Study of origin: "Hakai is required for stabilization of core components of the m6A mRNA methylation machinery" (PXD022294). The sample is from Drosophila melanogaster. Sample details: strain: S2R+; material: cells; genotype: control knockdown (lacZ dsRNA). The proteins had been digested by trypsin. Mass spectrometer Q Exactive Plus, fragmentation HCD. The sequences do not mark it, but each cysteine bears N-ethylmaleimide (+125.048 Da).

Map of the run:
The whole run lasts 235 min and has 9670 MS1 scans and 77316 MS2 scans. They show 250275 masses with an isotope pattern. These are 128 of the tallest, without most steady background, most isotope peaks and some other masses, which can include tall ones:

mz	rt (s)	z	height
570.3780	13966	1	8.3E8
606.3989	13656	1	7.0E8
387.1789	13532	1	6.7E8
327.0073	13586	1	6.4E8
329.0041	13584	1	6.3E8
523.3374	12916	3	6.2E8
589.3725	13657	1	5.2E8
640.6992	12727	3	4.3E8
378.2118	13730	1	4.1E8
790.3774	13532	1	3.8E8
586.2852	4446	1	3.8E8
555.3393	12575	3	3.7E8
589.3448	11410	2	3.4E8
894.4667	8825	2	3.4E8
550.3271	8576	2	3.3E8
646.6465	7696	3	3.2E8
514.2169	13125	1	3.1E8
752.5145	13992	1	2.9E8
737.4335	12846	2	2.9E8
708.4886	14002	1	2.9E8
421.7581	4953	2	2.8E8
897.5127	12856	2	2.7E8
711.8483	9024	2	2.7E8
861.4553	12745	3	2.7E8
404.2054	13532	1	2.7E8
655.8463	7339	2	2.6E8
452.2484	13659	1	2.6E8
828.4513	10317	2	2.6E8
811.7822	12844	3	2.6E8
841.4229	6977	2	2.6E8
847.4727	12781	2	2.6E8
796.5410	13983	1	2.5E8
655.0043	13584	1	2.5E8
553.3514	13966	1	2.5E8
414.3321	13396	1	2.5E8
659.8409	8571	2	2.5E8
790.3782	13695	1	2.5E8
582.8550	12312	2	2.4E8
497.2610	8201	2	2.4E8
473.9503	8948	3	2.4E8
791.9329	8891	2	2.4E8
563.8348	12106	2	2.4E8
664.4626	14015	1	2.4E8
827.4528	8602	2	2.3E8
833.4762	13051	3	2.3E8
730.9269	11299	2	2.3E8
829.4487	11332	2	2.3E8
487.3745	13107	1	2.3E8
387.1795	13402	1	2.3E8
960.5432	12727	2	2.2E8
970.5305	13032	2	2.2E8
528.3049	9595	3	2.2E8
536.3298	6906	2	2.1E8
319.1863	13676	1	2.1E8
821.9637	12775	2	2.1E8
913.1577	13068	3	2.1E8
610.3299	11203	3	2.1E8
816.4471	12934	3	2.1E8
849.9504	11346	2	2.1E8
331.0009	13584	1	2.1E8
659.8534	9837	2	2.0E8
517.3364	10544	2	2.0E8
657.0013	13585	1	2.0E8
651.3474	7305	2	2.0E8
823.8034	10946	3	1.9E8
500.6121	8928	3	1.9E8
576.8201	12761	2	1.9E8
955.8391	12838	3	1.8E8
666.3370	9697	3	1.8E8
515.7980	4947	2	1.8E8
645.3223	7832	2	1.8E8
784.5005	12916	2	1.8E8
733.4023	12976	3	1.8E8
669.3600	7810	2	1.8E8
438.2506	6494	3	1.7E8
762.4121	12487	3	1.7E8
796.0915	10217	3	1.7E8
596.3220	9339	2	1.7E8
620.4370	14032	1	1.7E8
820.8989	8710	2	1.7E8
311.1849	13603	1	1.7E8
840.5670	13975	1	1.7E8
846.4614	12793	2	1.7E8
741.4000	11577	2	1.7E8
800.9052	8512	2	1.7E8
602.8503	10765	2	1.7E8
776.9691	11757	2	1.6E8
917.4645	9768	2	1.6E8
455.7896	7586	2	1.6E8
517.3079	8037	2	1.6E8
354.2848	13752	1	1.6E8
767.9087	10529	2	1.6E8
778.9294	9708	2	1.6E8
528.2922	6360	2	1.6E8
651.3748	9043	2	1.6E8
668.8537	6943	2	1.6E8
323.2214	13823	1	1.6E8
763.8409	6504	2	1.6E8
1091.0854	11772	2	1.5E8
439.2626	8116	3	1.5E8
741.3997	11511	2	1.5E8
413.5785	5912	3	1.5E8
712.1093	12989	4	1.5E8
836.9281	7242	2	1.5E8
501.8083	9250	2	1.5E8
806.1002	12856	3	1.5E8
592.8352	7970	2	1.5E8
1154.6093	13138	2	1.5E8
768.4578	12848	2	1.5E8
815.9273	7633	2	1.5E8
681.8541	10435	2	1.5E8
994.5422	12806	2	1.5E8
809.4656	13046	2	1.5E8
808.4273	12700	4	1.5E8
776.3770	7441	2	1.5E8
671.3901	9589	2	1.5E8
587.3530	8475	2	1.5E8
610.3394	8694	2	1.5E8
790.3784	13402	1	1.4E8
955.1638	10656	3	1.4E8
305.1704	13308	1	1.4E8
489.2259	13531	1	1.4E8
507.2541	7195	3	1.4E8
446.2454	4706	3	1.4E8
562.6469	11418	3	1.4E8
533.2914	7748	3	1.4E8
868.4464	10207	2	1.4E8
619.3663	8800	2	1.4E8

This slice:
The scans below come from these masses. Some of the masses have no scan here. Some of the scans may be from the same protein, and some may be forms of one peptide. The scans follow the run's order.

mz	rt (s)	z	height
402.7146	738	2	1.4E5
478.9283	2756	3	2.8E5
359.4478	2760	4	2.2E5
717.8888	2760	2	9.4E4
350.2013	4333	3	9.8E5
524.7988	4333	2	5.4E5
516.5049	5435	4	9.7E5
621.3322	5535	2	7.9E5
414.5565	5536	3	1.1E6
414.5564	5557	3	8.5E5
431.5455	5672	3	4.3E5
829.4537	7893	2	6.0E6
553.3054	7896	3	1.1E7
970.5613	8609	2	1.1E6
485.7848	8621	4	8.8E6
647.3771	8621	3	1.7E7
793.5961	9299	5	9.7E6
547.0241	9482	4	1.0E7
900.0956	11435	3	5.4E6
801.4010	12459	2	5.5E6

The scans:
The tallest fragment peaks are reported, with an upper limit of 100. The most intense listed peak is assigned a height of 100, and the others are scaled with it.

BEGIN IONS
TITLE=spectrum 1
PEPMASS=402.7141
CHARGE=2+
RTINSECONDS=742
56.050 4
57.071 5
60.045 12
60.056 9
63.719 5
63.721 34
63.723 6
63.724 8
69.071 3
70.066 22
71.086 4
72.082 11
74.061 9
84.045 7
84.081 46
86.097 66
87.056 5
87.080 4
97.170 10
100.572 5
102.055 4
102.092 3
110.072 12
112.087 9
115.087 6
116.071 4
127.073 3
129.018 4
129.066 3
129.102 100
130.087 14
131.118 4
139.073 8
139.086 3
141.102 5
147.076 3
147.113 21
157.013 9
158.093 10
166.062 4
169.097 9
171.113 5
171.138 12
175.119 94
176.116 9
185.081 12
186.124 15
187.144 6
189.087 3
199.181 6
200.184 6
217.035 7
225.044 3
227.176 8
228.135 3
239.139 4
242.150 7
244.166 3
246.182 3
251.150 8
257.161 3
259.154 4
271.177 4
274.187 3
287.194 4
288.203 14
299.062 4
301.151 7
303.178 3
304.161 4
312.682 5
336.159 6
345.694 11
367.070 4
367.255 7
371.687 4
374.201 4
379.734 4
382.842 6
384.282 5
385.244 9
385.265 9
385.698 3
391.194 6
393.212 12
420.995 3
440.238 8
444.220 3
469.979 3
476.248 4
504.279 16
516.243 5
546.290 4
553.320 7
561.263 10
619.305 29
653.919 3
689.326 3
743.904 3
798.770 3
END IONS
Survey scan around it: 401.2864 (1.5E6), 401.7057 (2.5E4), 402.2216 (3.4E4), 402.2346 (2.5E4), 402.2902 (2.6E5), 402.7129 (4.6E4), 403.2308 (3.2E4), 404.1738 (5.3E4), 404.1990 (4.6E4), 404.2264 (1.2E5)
Match: GKDLTDR, 0.65; another sequence or form, 0.35
Peak identities: 74.061 immonium T, 84.081 immonium K-NH3, 86.097 immonium L/I, 112.087 immonium R-NH3, 158.093 y1-NH3+, 169.097 b2-NH3+, 175.119 y1+, 186.124 b2+, 301.151 b3+, 374.201 y6++, 391.194 y3+, 504.279 y4+, 619.305 y5+

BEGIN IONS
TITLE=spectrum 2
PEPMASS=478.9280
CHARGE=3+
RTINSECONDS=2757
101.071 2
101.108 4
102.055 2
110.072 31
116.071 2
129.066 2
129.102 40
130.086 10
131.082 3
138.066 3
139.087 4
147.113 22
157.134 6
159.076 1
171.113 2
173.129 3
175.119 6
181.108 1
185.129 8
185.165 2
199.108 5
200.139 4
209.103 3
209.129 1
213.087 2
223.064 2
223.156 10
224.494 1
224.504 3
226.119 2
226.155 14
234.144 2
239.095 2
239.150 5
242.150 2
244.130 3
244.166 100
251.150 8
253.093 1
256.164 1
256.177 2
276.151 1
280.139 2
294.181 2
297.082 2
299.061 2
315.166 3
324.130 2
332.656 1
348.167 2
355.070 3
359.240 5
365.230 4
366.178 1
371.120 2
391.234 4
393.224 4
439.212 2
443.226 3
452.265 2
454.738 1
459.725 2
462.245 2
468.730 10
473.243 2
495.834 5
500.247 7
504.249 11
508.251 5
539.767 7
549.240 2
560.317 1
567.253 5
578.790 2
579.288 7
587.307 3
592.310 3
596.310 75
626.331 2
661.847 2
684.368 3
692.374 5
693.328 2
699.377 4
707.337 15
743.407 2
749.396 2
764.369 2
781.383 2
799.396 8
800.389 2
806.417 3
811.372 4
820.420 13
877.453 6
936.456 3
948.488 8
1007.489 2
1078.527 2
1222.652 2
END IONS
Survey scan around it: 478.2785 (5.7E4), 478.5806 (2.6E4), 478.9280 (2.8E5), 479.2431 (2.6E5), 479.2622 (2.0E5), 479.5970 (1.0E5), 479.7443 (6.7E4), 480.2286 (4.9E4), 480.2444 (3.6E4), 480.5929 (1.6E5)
Match: LAAHDALGGAAKDPK, 0.99
Peak identities: 101.071 int GA-CO, 101.108 immonium K, 110.072 immonium H, 129.066 int GA, 129.102 y1-H2O+, 130.086 y1-NH3+, 147.113 y1+, 157.134 a2+, 171.113 int LG, 181.108 int AH-CO, 185.129 b2+, 200.139 int AK, 209.103 int AH, 213.087 int DP, 226.155 y2-H2O+, 242.150 int ALG, 244.130 int KD, 244.166 y2+, 253.093 int HD, 256.164 b3+, 280.139 int AAH, 315.166 int AKD, 324.130 int AHD, 365.230 a4+, 393.224 b4+, 508.251 b5+, 579.288 b6+, 587.307 b13-H2O++, 596.310 b13++, 692.374 b7+, 743.407 y8+, 749.396 b8+, 806.417 b9+, 877.453 b10+, 948.488 b11+

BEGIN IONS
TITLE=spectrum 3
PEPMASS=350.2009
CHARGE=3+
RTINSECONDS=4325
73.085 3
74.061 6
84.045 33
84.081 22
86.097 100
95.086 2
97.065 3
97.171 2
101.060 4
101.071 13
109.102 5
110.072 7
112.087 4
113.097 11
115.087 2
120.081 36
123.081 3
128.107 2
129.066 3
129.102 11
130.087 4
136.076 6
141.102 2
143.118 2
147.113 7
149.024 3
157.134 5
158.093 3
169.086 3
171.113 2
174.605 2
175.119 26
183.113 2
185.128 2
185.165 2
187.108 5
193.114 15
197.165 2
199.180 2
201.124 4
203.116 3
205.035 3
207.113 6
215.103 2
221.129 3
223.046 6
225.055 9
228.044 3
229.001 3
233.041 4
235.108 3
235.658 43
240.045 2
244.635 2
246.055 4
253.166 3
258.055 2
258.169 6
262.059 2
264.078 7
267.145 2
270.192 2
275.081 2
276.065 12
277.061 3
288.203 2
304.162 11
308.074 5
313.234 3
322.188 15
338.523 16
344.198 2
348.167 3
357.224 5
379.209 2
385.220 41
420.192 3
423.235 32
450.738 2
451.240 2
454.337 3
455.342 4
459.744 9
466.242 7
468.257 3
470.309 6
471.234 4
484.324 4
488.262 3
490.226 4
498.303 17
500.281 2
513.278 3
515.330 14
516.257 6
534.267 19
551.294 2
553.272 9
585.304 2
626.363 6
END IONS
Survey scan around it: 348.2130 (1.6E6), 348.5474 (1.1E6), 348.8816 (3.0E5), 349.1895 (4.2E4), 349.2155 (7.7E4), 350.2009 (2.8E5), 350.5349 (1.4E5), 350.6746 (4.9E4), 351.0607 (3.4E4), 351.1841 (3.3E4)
Match: LRDLQTFR, 0.99
Peak identities: 74.061 immonium T, 84.045 immonium Q-NH3, 86.097 immonium L/I, 101.071 immonium Q, 112.087 immonium R-NH3, 120.081 immonium F, 158.093 y1-NH3+, 175.119 y1+, 193.114 b3++, 203.116 y3-H2O++, 253.166 b2-NH3+, 267.145 y4-H2O++, 270.192 b2+, 322.188 y2+, 344.198 p-H2O+++, 357.224 a3+, 385.220 b3+, 423.235 y3+, 459.744 y7-NH3++, 468.257 y7++, 470.309 a4+, 498.303 b4+, 513.278 int RDLQ, 534.267 y4-NH3+, 551.294 y4+, 626.363 b5+

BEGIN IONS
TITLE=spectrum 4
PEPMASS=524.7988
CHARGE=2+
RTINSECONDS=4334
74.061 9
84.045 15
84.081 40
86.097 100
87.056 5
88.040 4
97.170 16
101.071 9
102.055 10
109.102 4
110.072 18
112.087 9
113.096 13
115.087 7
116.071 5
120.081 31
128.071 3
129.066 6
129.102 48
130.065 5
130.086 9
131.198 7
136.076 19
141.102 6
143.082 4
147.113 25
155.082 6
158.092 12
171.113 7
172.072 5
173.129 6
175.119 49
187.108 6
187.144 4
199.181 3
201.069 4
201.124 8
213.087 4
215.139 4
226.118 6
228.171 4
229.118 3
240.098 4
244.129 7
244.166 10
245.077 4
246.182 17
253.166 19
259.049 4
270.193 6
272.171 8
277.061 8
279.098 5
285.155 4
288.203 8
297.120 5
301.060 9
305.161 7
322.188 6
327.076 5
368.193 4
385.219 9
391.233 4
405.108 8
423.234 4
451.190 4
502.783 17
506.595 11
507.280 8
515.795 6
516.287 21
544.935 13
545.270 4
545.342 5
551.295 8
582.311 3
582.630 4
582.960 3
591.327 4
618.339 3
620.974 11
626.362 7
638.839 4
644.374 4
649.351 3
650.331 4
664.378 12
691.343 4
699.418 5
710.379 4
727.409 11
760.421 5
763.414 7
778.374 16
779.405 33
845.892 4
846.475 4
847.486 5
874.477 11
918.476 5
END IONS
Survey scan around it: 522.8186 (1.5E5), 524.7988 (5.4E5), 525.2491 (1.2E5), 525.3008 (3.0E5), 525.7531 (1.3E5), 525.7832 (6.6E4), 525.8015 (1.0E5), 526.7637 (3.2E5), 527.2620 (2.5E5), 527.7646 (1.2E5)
The same neutral mass as scan 3, at another charge and at about the same time. The peaks in common include scan 3's b2+, b3+, b5+, y1+, y2+, y3+ and y4+.
Match: LRDLQTFR, 0.99
Peak identities: 74.061 immonium T, 84.045 immonium Q-NH3, 86.097 immonium L/I, 88.040 immonium D, 101.071 immonium Q, 112.087 immonium R-NH3, 120.081 immonium F, 158.092 y1-NH3+, 175.119 y1+, 253.166 b2-NH3+, 270.193 b2+, 305.161 y2-NH3+, 322.188 y2+, 368.193 b3-NH3+, 385.219 b3+, 423.234 y3+, 515.795 p-H2O++, 516.287 p-NH3++, 551.295 y4+, 626.362 b5+, 664.378 y5+, 699.418 a6+, 710.379 b6-NH3+, 727.409 b6+, 779.405 y6+, 874.477 b7+, 918.476 y7-NH3+

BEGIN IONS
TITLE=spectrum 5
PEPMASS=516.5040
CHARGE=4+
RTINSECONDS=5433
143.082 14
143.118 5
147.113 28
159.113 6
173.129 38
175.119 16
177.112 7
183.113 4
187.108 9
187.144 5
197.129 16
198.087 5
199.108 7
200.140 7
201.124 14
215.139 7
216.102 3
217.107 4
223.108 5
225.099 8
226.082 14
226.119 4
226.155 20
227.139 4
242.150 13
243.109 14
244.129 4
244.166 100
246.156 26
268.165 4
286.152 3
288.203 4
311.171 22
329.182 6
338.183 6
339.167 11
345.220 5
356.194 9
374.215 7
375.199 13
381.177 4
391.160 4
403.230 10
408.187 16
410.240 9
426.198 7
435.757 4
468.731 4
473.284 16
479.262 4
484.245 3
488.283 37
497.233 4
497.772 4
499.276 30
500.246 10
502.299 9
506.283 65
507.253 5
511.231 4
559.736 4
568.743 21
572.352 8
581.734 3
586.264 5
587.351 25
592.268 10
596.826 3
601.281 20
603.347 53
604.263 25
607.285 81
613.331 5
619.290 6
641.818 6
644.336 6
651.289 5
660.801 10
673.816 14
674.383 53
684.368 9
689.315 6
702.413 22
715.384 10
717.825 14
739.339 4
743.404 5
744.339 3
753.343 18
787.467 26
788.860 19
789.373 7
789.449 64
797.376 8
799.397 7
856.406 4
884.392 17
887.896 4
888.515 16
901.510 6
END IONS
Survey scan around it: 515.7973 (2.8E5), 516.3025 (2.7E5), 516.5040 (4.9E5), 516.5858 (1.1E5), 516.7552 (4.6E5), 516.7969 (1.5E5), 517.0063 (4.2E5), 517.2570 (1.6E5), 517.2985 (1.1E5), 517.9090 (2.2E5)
Compared with scan 2, this peptide measures about 628.22 Da heavier. Shared peaks include that scan's y1+, y2+ and y8+. Shifted by that mass: scan 2's b3+ to 884.392 (b7+ here).
Match: CEDRLAAHDALGGAAKDPK, 0.99
Peak identities: 147.113 y1+, 226.155 y2-H2O+, 227.139 y2-NH3+, 242.150 int ALG, 244.166 y2+, 511.231 b8++, 559.736 b9-H2O++, 568.743 b9++, 604.263 b10++, 607.285 b17+++, 660.801 b11++, 689.315 b12++, 717.825 b13++, 743.404 y8+, 744.339 b14-H2O++, 753.343 b14++, 788.860 b15++, 884.392 b7+
Likely interfering peptide: QNLSVLEAR, charge 2, m/z 515.29; its peaks: 175.119 y1+, 243.109 b2+, 246.156 y2+, 356.194 b3+, 375.199 y3+, 488.283 y4+, 587.351 y5+, 674.383 y6+, 787.467 y7+, 901.510 y8+

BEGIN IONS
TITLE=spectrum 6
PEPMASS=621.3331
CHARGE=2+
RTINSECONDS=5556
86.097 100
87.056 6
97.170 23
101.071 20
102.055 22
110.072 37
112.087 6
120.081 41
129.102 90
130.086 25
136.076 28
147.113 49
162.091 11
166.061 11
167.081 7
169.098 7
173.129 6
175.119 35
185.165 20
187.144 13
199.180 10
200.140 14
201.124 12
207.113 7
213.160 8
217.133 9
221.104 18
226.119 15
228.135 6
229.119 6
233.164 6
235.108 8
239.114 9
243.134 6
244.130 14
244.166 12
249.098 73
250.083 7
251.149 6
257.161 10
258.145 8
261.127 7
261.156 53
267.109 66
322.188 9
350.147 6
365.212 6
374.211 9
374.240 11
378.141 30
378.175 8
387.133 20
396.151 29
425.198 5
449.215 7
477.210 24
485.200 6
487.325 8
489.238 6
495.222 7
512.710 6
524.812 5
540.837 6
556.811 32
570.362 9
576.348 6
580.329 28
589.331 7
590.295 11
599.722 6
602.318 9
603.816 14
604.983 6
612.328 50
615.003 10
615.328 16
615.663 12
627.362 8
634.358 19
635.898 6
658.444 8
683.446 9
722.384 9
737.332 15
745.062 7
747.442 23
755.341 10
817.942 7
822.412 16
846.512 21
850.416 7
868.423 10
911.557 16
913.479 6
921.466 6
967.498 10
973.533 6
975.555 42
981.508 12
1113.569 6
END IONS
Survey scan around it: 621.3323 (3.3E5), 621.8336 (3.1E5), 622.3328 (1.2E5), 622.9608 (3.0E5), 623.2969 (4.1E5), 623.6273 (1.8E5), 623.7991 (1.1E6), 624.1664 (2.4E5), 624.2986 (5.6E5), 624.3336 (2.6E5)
Match: EHEVIM(ox)LINK, 0.99
Peak identities: 86.097 immonium L/I, 87.056 immonium N, 102.055 a1+, 110.072 immonium H, 129.102 y1-H2O+, 130.086 y1-NH3+, 147.113 y1+, 185.165 int VI-CO, 200.140 int IN-CO, 201.124 int EV-CO, 213.160 int VI, 228.135 int IN, 229.119 int EV, 239.114 a2+, 244.130 y2-NH3+, 249.098 b2-H2O+, 261.127 int IM(ox), 261.156 y2+, 267.109 b2+, 374.211 int IM(ox)L, 374.240 y3+, 378.141 b3-H2O+, 378.175 b6++, 396.151 b3+, 477.210 b4-H2O+, 487.325 y4+, 489.238 int EVIM(ox), 495.222 b4+, 524.812 y9-CH4SO++, 556.811 y9++, 570.362 y5-CH4SO+, 589.331 p-CH4SO++, 590.295 b5-H2O+, 612.328 p-H2O++, 634.358 y5+, 683.446 y6-CH4SO+, 737.332 b6-H2O+, 747.442 y6+, 755.341 b6+, 846.512 y7+, 850.416 b7-H2O+, 868.423 b7+, 911.557 y8-CH4SO+, 975.555 y8+, 981.508 b8+

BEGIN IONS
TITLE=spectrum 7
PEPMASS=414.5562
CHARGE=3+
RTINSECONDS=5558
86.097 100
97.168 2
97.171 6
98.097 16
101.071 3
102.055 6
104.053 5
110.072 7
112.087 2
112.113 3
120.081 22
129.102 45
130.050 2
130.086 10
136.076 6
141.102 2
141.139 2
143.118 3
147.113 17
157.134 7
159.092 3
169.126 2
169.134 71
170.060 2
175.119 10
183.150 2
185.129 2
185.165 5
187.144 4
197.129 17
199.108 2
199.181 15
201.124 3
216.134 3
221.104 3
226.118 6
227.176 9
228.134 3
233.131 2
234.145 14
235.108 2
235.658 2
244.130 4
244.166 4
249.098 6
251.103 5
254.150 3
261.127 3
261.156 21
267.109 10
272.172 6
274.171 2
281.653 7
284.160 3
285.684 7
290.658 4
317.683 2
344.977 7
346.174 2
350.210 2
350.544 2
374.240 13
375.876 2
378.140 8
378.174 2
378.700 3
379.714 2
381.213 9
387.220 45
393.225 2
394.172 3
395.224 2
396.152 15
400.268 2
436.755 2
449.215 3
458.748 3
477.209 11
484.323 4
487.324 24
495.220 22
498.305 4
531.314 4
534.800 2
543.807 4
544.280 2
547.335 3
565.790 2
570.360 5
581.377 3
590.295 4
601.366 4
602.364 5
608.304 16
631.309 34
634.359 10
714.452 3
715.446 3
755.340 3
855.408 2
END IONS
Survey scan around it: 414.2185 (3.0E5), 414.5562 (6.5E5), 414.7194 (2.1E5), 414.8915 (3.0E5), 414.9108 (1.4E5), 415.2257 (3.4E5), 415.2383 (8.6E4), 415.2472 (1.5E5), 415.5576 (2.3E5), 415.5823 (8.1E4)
The same neutral mass as scan 6, in a different charge state and at about the same time. The peaks in common include that scan's b4+, b6+, b6++, y1+, y2+, y3+, y4+ and y5+.
Match: EHEVIM(ox)LINK, 0.99
Peak identities: 86.097 immonium L/I, 102.055 a1+, 104.053 immonium M, 110.072 immonium H, 129.102 y1-H2O+, 130.086 y1-NH3+, 147.113 y1+, 244.130 y2-NH3+, 244.166 y4++, 249.098 b2-H2O+, 261.156 y2+, 267.109 b2+, 285.684 y5-CH4SO++, 317.683 y5++, 374.240 y3+, 378.140 b3-H2O+, 378.174 b6++, 393.225 p-CH4SO+++, 396.152 b3+, 477.209 b4-H2O+, 487.324 y4+, 495.220 b4+, 570.360 y5-CH4SO+, 590.295 b5-H2O+, 608.304 b5+, 634.359 y5+, 755.340 b6+

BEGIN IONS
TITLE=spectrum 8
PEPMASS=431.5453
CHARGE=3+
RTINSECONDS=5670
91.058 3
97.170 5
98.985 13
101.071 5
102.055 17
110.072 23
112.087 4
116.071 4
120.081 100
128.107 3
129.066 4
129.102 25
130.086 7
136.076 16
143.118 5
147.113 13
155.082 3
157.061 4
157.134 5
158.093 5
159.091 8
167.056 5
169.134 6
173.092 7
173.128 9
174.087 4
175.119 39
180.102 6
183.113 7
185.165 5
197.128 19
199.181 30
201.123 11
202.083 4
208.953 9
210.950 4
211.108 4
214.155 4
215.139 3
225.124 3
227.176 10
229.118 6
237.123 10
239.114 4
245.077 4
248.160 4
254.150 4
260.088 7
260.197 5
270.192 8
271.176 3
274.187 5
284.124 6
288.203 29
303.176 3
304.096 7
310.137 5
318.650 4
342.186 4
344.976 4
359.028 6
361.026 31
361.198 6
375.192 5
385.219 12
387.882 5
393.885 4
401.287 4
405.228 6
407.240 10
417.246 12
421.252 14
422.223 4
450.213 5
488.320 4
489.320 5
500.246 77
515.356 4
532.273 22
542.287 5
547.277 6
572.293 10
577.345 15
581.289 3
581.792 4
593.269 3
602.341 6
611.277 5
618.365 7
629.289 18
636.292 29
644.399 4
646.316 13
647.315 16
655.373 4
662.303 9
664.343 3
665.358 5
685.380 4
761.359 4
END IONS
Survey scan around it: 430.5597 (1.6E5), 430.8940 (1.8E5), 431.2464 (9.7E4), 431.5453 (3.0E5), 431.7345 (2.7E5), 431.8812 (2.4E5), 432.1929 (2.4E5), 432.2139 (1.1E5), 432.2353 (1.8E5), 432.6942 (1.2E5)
Match: RLDDFNDELR, 0.99
Peak identities: 102.055 immonium E, 112.087 immonium R-NH3, 120.081 immonium F, 158.093 y1-NH3+, 175.119 y1+, 270.192 b2+, 271.176 y2-NH3+, 288.203 y2+, 385.219 b3+, 417.246 y3+, 500.246 b4+, 532.273 y4+, 629.289 y5-NH3+, 646.316 y5+, 647.315 b5+, 761.359 b6+

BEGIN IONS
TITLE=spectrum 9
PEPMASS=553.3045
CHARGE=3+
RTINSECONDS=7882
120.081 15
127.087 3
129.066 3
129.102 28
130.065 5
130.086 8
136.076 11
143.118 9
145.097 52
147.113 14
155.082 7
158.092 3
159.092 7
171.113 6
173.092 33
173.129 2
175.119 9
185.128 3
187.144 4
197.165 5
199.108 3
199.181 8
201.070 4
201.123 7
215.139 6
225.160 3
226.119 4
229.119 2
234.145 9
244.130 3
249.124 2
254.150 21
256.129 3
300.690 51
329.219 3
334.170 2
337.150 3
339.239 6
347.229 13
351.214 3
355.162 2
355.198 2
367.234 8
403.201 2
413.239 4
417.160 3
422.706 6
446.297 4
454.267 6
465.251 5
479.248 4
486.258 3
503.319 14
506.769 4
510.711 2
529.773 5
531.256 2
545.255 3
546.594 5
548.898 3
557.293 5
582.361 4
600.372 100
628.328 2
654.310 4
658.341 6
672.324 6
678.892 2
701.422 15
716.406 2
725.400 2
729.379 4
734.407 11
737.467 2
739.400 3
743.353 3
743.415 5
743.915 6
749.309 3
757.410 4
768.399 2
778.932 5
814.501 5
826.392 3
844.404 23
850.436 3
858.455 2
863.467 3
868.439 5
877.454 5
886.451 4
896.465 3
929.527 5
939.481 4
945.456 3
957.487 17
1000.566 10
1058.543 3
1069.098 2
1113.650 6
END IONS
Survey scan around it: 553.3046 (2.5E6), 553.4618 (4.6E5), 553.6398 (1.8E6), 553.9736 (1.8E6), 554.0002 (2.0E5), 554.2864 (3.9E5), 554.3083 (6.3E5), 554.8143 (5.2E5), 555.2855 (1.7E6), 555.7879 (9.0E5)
Match: TAEDKLADLTPGVLSK, 0.99
Peak identities: 129.102 y1-H2O+, 130.086 y1-NH3+, 145.097 a2+, 147.113 y1+, 155.082 b2-H2O+, 171.113 int TP-CO, 173.092 b2+, 173.129 int LS-CO, 185.128 int LA, 199.108 int TP, 201.123 int LS, 215.139 y4-NH3++, 229.119 int DL, 234.145 y2+, 244.130 int DK, 254.150 int PGV, 256.129 int TPG, 300.690 y6++, 329.219 y3-H2O+, 347.229 y3+, 351.214 y7++, 355.198 int TPGV, 367.234 int PGVL, 413.239 int LADL, 417.160 b4+, 422.706 b8++, 446.297 y4+, 454.267 int PGVLS, 479.248 b9++, 486.258 int EDKL, 503.319 y5+, 529.773 b10++, 545.255 b5+, 582.361 y6-H2O+, 600.372 y6+, 658.341 b6+, 678.892 y13++, 701.422 y7+, 729.379 b7+, 734.407 y14-H2O++, 743.415 y14++, 743.915 y14++ 13C, 778.932 y15++, 814.501 y8+, 826.392 b8-H2O+, 844.404 b8+, 929.527 y9+, 939.481 b9-H2O+, 957.487 b9+, 1000.566 y10+, 1058.543 b10+, 1113.650 y11+

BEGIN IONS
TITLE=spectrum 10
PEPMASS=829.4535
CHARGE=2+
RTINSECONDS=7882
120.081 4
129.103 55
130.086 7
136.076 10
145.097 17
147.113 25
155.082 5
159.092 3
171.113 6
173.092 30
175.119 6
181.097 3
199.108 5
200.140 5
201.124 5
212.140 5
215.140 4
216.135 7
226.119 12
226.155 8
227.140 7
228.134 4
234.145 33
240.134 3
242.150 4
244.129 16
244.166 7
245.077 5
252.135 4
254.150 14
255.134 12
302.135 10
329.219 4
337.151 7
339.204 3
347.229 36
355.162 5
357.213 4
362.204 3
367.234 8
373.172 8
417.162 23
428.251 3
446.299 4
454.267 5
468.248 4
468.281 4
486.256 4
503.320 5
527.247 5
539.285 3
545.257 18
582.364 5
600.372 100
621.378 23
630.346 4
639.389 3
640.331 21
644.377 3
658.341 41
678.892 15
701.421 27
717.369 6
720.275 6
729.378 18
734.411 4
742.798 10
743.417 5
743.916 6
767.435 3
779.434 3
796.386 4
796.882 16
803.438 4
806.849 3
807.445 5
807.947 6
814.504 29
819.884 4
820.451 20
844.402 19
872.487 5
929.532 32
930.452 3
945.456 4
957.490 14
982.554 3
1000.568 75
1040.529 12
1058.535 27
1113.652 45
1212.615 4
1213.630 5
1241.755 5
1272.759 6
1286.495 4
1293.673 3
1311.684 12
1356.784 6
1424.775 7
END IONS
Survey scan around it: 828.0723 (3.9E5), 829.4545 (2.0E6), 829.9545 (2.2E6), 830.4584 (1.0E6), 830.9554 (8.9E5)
The same neutral mass as scan 9, at another charge and at about the same time. The peaks in common include scan 9's y6+, y7+, y8+, y9+, y10+, y11+, y13++ and y14++.
Match: TAEDKLADLTPGVLSK, 0.99
Peak identities: 129.103 y1-H2O+, 130.086 y1-NH3+, 145.097 a2+, 147.113 y1+, 155.082 b2-H2O+, 171.113 int TP-CO, 173.092 b2+, 181.097 int TP-H2O, 199.108 int TP, 201.124 int LS, 215.140 int LT, 216.135 y2-H2O+, 234.145 y2+, 244.129 int DK, 245.077 int ED, 254.150 int PGV, 302.135 b3+, 329.219 y3-H2O+, 347.229 y3+, 355.162 int EDK-H2O, 357.213 int DKL, 367.234 int PGVL, 373.172 int EDK, 417.162 b4+, 428.251 int DKLA, 446.299 y4+, 454.267 int PGVLS, 486.256 int EDKL, 503.320 y5+, 527.247 b5-H2O+, 545.257 b5+, 582.364 y6-H2O+, 600.372 y6+, 621.378 y12++, 630.346 a6+, 640.331 b6-H2O+, 658.341 b6+, 678.892 y13++, 701.421 y7+, 729.378 b7+, 734.411 y14-H2O++, 743.417 y14++, 743.916 y14++ 13C, 814.504 y8+, 820.451 p-H2O++, 844.402 b8+, 929.532 y9+, 957.490 b9+, 982.554 y10-H2O+, 1000.568 y10+, 1040.529 b10-H2O+, 1058.535 b10+, 1113.652 y11+, 1212.615 b12+, 1241.755 y12+, 1293.673 b13-H2O+, 1311.684 b13+, 1356.784 y13+, 1424.775 b14+

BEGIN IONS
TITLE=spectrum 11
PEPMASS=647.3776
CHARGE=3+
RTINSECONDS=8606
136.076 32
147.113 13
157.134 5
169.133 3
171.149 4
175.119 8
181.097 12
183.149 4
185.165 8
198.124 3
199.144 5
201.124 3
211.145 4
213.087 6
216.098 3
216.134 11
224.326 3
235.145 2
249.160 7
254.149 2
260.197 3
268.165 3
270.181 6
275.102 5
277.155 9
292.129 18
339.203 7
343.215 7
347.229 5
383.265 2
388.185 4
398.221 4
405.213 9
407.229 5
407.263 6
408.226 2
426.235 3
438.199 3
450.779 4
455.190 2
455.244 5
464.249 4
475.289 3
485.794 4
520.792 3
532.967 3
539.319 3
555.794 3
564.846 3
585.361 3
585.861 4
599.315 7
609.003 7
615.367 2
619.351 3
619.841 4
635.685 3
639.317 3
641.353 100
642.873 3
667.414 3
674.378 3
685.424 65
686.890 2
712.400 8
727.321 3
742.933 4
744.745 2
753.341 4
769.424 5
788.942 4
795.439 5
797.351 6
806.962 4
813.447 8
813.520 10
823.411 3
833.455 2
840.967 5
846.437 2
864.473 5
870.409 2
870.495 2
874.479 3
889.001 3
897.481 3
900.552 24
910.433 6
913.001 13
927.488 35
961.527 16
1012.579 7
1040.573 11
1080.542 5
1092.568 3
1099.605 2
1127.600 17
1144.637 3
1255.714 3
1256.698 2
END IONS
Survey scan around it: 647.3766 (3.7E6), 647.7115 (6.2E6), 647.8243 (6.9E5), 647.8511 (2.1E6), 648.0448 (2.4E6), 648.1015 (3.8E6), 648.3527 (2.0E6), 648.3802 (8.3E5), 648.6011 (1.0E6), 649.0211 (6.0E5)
Match: AIREELTNLSKPLQSLK, 0.99
Peak identities: 147.113 y1+, 157.134 a2+, 260.197 y2+, 339.203 int PLQ, 343.215 y6++, 347.229 y3+, 398.221 b7-H2O++, 407.229 b7++, 407.263 y7++, 426.235 int PLQS, 450.779 y8++, 455.244 b8-H2O++, 464.249 b8++, 475.289 y4+, 520.792 b9++, 539.319 int PLQSL, 555.794 b10-NH3++, 599.315 b5+, 619.351 b11-H2O++, 619.841 b11-NH3++, 667.414 y6-H2O+, 685.424 y6+, 712.400 b6+, 788.942 b14-NH3++, 795.439 b7-H2O+, 813.447 b7+, 813.520 y7+, 840.967 b15++, 889.001 b16-NH3++, 900.552 y8+, 927.488 b8+, 1012.579 a9+, 1040.573 b9+, 1099.605 a10+, 1127.600 b10+

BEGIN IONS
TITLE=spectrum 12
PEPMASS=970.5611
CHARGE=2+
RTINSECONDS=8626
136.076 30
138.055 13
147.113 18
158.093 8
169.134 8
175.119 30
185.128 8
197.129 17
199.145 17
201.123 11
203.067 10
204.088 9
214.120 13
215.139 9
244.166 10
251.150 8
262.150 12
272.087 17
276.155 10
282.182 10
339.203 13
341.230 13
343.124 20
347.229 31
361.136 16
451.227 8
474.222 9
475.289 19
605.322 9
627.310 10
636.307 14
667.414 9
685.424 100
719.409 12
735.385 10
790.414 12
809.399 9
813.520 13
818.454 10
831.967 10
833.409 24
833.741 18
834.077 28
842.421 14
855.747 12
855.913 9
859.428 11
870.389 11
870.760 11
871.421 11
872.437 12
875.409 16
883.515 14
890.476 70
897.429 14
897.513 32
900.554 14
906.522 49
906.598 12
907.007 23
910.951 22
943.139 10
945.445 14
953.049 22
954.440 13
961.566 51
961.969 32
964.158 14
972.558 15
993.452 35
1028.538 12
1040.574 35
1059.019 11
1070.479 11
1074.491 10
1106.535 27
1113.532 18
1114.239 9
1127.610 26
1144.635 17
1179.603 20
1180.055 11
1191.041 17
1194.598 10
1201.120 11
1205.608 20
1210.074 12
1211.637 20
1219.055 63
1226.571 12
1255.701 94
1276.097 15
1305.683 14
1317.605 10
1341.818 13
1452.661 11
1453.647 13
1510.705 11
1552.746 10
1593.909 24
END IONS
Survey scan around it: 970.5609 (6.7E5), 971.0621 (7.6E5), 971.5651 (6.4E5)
Same neutral mass as scan 11, at another charge and at about the same time. Shared peaks include scan 11's b9+, b10+, y1+, y3+, y4+, y6+, y7+ and y8+.
Match: AIREELTNLSKPLQSLK, 0.99
Peak identities: 147.113 y1+, 185.128 b2+, 339.203 int PLQ, 341.230 b3+, 347.229 y3+, 475.289 y4+, 667.414 y6-H2O+, 685.424 y6+, 813.520 y7+, 831.967 b15-H2O++, 897.513 b16++, 900.554 y8+, 961.566 p-H2O++, 1040.574 b9+, 1127.610 b10+, 1255.701 b11+, 1341.818 y12+, 1593.909 b14+

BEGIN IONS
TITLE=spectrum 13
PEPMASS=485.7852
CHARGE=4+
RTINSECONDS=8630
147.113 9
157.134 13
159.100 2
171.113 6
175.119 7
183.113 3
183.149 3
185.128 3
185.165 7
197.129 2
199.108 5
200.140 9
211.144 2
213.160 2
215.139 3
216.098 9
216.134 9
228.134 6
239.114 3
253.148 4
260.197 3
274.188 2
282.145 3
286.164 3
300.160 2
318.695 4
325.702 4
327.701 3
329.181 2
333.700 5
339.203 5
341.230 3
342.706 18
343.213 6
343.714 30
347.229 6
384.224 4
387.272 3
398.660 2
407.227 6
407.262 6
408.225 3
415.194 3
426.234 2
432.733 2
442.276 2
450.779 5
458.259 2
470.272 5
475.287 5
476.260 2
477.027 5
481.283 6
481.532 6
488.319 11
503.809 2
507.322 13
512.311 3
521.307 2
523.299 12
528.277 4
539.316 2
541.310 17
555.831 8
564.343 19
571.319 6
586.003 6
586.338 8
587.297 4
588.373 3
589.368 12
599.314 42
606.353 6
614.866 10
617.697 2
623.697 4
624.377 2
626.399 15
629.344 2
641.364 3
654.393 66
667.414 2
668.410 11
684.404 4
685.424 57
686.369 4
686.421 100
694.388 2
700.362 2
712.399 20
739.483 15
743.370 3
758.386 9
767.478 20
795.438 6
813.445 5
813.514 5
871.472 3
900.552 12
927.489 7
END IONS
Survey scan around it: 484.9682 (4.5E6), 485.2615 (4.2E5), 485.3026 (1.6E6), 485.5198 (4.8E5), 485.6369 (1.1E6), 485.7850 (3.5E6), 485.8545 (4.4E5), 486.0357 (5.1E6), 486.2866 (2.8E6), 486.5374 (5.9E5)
Same neutral mass as scan 11, in a different charge state and at about the same time. Recurring here: that scan's y3+, y4+, y6+, y6++, y7+, y7++, y8+ and y8++.
Match: AIREELTNLSKPLQSLK, 0.99
Peak identities: 147.113 y1+, 157.134 a2+, 185.128 b2+, 260.197 y2+, 300.160 b5++, 329.181 int LTN, 339.203 int PLQ, 341.230 b3+, 343.213 y6++, 347.229 y3+, 407.227 b7++, 407.262 y7++, 415.194 int REE, 426.234 int PLQS, 442.276 a4+, 450.779 y8++, 458.259 y4-NH3+, 470.272 b4+, 475.287 y4+, 481.283 p-H2O++++, 481.532 p-NH3++++, 507.322 y9++, 528.277 int IREE, 539.316 int PLQSL, 555.831 y10-NH3++, 564.343 y10++, 571.319 a5+, 586.003 y15+++, 586.338 y15+++ 13C, 588.373 y5+, 599.314 b5+, 606.353 y11-NH3++, 614.866 y11++, 623.697 y16+++, 667.414 y6-H2O+, 684.404 a6+, 685.424 y6+, 694.388 b6-H2O+, 712.399 b6+, 795.438 b7-H2O+, 813.445 b7+, 813.514 y7+, 900.552 y8+, 927.489 b8+
Likely interfering peptide: RVPTSLIPTTLVR, charge 3, m/z 484.97; its peaks: 175.119 y1+, 274.188 y2+, 387.272 y3+, 488.319 y4+, 541.310 b5+, 589.368 y5+, 654.393 b6+, 686.421 y6+, 767.478 b7+

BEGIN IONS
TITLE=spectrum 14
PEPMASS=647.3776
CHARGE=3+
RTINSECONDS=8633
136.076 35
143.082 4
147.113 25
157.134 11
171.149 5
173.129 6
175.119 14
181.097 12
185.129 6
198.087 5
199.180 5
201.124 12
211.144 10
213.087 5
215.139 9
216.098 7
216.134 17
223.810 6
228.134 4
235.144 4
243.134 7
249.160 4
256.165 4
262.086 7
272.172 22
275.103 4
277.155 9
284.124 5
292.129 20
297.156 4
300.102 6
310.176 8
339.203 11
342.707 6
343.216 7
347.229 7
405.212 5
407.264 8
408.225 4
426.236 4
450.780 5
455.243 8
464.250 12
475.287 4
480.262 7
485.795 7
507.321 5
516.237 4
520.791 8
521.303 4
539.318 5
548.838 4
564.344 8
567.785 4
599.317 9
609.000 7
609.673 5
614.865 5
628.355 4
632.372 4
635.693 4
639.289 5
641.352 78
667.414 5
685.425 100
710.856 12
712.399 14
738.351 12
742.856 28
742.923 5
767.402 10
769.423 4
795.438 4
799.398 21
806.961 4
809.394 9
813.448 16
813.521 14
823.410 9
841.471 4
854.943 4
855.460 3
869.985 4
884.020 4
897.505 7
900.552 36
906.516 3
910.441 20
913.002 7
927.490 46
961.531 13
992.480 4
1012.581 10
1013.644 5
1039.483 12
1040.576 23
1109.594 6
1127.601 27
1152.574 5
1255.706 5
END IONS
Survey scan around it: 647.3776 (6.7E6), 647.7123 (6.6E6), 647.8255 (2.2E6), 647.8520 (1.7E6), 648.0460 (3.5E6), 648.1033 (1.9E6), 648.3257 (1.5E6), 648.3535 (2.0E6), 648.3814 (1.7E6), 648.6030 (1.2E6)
The same precursor as scan 11 and at about the same time. Shared peaks include scan 11's y3+, y4+, y6+, y6++, y7+, y7++, y8+ and y8++.
Match: AIREELTNLSKPLQSLK, 0.99
Peak identities: 147.113 y1+, 157.134 a2+, 173.129 int LS-CO, 185.129 b2+, 198.087 int TN-H2O, 201.124 int LS, 211.144 int PL, 215.139 int LT, 216.098 int TN, 216.134 int SK, 228.134 int NL, 243.134 int EL, 339.203 int PLQ, 343.216 y6++, 347.229 y3+, 407.264 y7++, 426.236 int PLQS, 450.780 y8++, 455.243 b8-H2O++, 464.250 b8++, 475.287 y4+, 507.321 y9++, 520.791 b9++, 539.318 int PLQSL, 564.344 y10++, 599.317 b5+, 614.865 y11++, 628.355 b11++, 667.414 y6-H2O+, 685.425 y6+, 712.399 b6+, 795.438 b7-H2O+, 813.448 b7+, 813.521 y7+, 869.985 y15-NH3++, 897.505 b16++, 900.552 y8+, 927.490 b8+, 1012.581 a9+, 1013.644 y9+, 1040.576 b9+, 1109.594 b10-H2O+, 1127.601 b10+, 1255.706 b11+

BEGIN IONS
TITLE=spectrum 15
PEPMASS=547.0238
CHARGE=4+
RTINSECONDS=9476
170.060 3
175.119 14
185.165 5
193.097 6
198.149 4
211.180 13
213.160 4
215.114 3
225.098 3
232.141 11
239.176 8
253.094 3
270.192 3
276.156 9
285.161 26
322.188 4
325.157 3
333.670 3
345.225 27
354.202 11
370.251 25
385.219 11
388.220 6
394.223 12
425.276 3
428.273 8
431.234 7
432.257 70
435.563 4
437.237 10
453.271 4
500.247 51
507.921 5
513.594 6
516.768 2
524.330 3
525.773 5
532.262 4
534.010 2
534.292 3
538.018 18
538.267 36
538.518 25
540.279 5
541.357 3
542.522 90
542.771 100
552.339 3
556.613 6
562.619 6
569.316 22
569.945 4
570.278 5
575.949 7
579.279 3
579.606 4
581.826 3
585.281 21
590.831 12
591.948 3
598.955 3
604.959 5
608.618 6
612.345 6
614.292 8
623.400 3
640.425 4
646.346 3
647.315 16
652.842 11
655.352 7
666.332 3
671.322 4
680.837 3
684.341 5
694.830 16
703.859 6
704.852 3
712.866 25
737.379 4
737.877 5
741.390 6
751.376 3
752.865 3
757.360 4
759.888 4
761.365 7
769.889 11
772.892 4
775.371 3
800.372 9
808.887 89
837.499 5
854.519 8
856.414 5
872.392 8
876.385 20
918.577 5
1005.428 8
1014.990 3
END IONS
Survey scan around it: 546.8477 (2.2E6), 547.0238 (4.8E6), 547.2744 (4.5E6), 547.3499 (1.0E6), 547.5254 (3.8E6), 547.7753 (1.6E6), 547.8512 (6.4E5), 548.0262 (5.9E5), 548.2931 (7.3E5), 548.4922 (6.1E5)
Relative to scan 8, this peptide measures about 892.45 Da heavier. The peaks in common include that scan's b2+, b3+, b4+, b5+, b6+ and y1+.
Match: RLDDFNDELRNLDHSLGR, 0.99
Peak identities: 175.119 y1+, 215.114 y2-NH3+, 225.098 int HS, 232.141 y2+, 253.094 int DH, 270.192 b2+, 276.156 y5-H2O++, 285.161 y5++, 333.670 y6-H2O++, 345.225 y3+, 385.219 b3+, 394.223 y10+++, 432.257 y4+, 437.237 y11+++, 500.247 b4+, 513.594 y13+++, 525.773 y9-NH3++, 534.292 y9++, 542.522 p-H2O++++, 542.771 p-NH3++++, 562.619 y14+++, 569.316 y5+, 581.826 y10-H2O++, 585.281 b14+++, 590.831 y10++, 614.292 b15+++, 646.346 y11-H2O++, 647.315 b5+, 655.352 y11++, 666.332 y6-H2O+, 684.341 y6+, 694.830 b11++, 703.859 y12-H2O++, 712.866 y12++, 751.376 b12++, 761.365 b6+, 769.889 y13++, 800.372 b13-NH3++, 808.887 b13++, 876.385 b7+, 1005.428 b8+, 1014.990 y17++

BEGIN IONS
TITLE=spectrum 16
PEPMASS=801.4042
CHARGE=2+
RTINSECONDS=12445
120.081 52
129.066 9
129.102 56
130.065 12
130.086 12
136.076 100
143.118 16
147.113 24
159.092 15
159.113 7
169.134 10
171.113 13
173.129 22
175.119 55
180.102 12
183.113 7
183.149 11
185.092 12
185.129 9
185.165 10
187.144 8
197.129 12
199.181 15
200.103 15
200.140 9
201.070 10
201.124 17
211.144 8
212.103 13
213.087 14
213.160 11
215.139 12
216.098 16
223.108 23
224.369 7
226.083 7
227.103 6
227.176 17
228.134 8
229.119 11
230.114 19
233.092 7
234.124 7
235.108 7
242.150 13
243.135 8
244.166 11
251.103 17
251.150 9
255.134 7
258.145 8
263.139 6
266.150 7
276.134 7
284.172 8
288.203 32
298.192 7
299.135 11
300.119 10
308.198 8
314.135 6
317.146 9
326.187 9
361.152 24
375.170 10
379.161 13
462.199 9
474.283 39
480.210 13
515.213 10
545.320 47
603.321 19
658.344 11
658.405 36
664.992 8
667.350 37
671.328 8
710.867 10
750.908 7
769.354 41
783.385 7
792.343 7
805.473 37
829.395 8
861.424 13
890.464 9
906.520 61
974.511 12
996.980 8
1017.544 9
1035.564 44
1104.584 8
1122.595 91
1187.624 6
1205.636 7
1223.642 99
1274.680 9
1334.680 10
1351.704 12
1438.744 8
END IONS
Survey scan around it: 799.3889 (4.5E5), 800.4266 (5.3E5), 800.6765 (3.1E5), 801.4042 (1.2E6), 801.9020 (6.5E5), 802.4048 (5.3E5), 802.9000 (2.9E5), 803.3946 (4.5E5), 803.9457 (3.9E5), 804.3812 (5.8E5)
Match: YSQTSETFLAWLR, 0.99
Peak identities: 120.081 immonium F, 136.076 immonium Y, 159.092 immonium W, 175.119 y1+, 185.129 int LA, 212.103 int QT-H2O, 216.098 int SQ, 223.108 a2+, 230.114 int QT, 233.092 b2-H2O+, 251.103 b2+, 288.203 y2+, 299.135 int SQT-H2O, 317.146 int SQT, 361.152 b3-H2O+, 379.161 b3+, 462.199 b4-H2O+, 474.283 y3+, 480.210 b4+, 545.320 y4+, 603.321 y10-H2O++, 658.405 y5+, 667.350 y11-H2O++, 710.867 y12-H2O++, 805.473 y6+, 906.520 y7+, 1017.544 y8-H2O+, 1035.564 y8+, 1104.584 y9-H2O+, 1122.595 y9+, 1205.636 y10-H2O+, 1223.642 y10+, 1334.680 y11-NH3+, 1351.704 y11+, 1438.744 y12+

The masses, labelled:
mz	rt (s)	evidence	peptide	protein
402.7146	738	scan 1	GKDLTDR (uncertain)	shot, if the peptide is right
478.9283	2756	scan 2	LAAHDALGGAAKDPK	shot
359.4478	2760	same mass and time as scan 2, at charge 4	LAAHDALGGAAKDPK	shot
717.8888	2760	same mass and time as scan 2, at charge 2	LAAHDALGGAAKDPK	shot
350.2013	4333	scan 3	LRDLQTFR	shot
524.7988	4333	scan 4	LRDLQTFR	shot
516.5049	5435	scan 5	CEDRLAAHDALGGAAKDPK	shot
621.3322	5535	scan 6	EHEVIM(ox)LINK	shot
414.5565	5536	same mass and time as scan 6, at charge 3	EHEVIM(ox)LINK	shot
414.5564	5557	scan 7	EHEVIM(ox)LINK	shot
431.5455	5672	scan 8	RLDDFNDELR	shot
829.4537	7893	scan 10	TAEDKLADLTPGVLSK	shot
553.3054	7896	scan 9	TAEDKLADLTPGVLSK	shot
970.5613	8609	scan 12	AIREELTNLSKPLQSLK	shot
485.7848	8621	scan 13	AIREELTNLSKPLQSLK	shot
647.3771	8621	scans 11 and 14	AIREELTNLSKPLQSLK	shot
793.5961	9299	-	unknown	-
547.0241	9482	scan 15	RLDDFNDELRNLDHSLGR	shot
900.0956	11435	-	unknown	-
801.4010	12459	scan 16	YSQTSETFLAWLR	shot

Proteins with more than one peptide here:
- Scans 2, 3, 4, 5, 6, 7, 8, 9, 10, 11, 12, 13, 14, 15 and 16: 9 peptides of Short stop, isoform H (shot, A1Z9J3). These scans cover residues 6062-6071, 6119-6147, 6154-6161, 6223-6259 and 6266-6282 of its 8805 residues. Scan 1 may belong here too.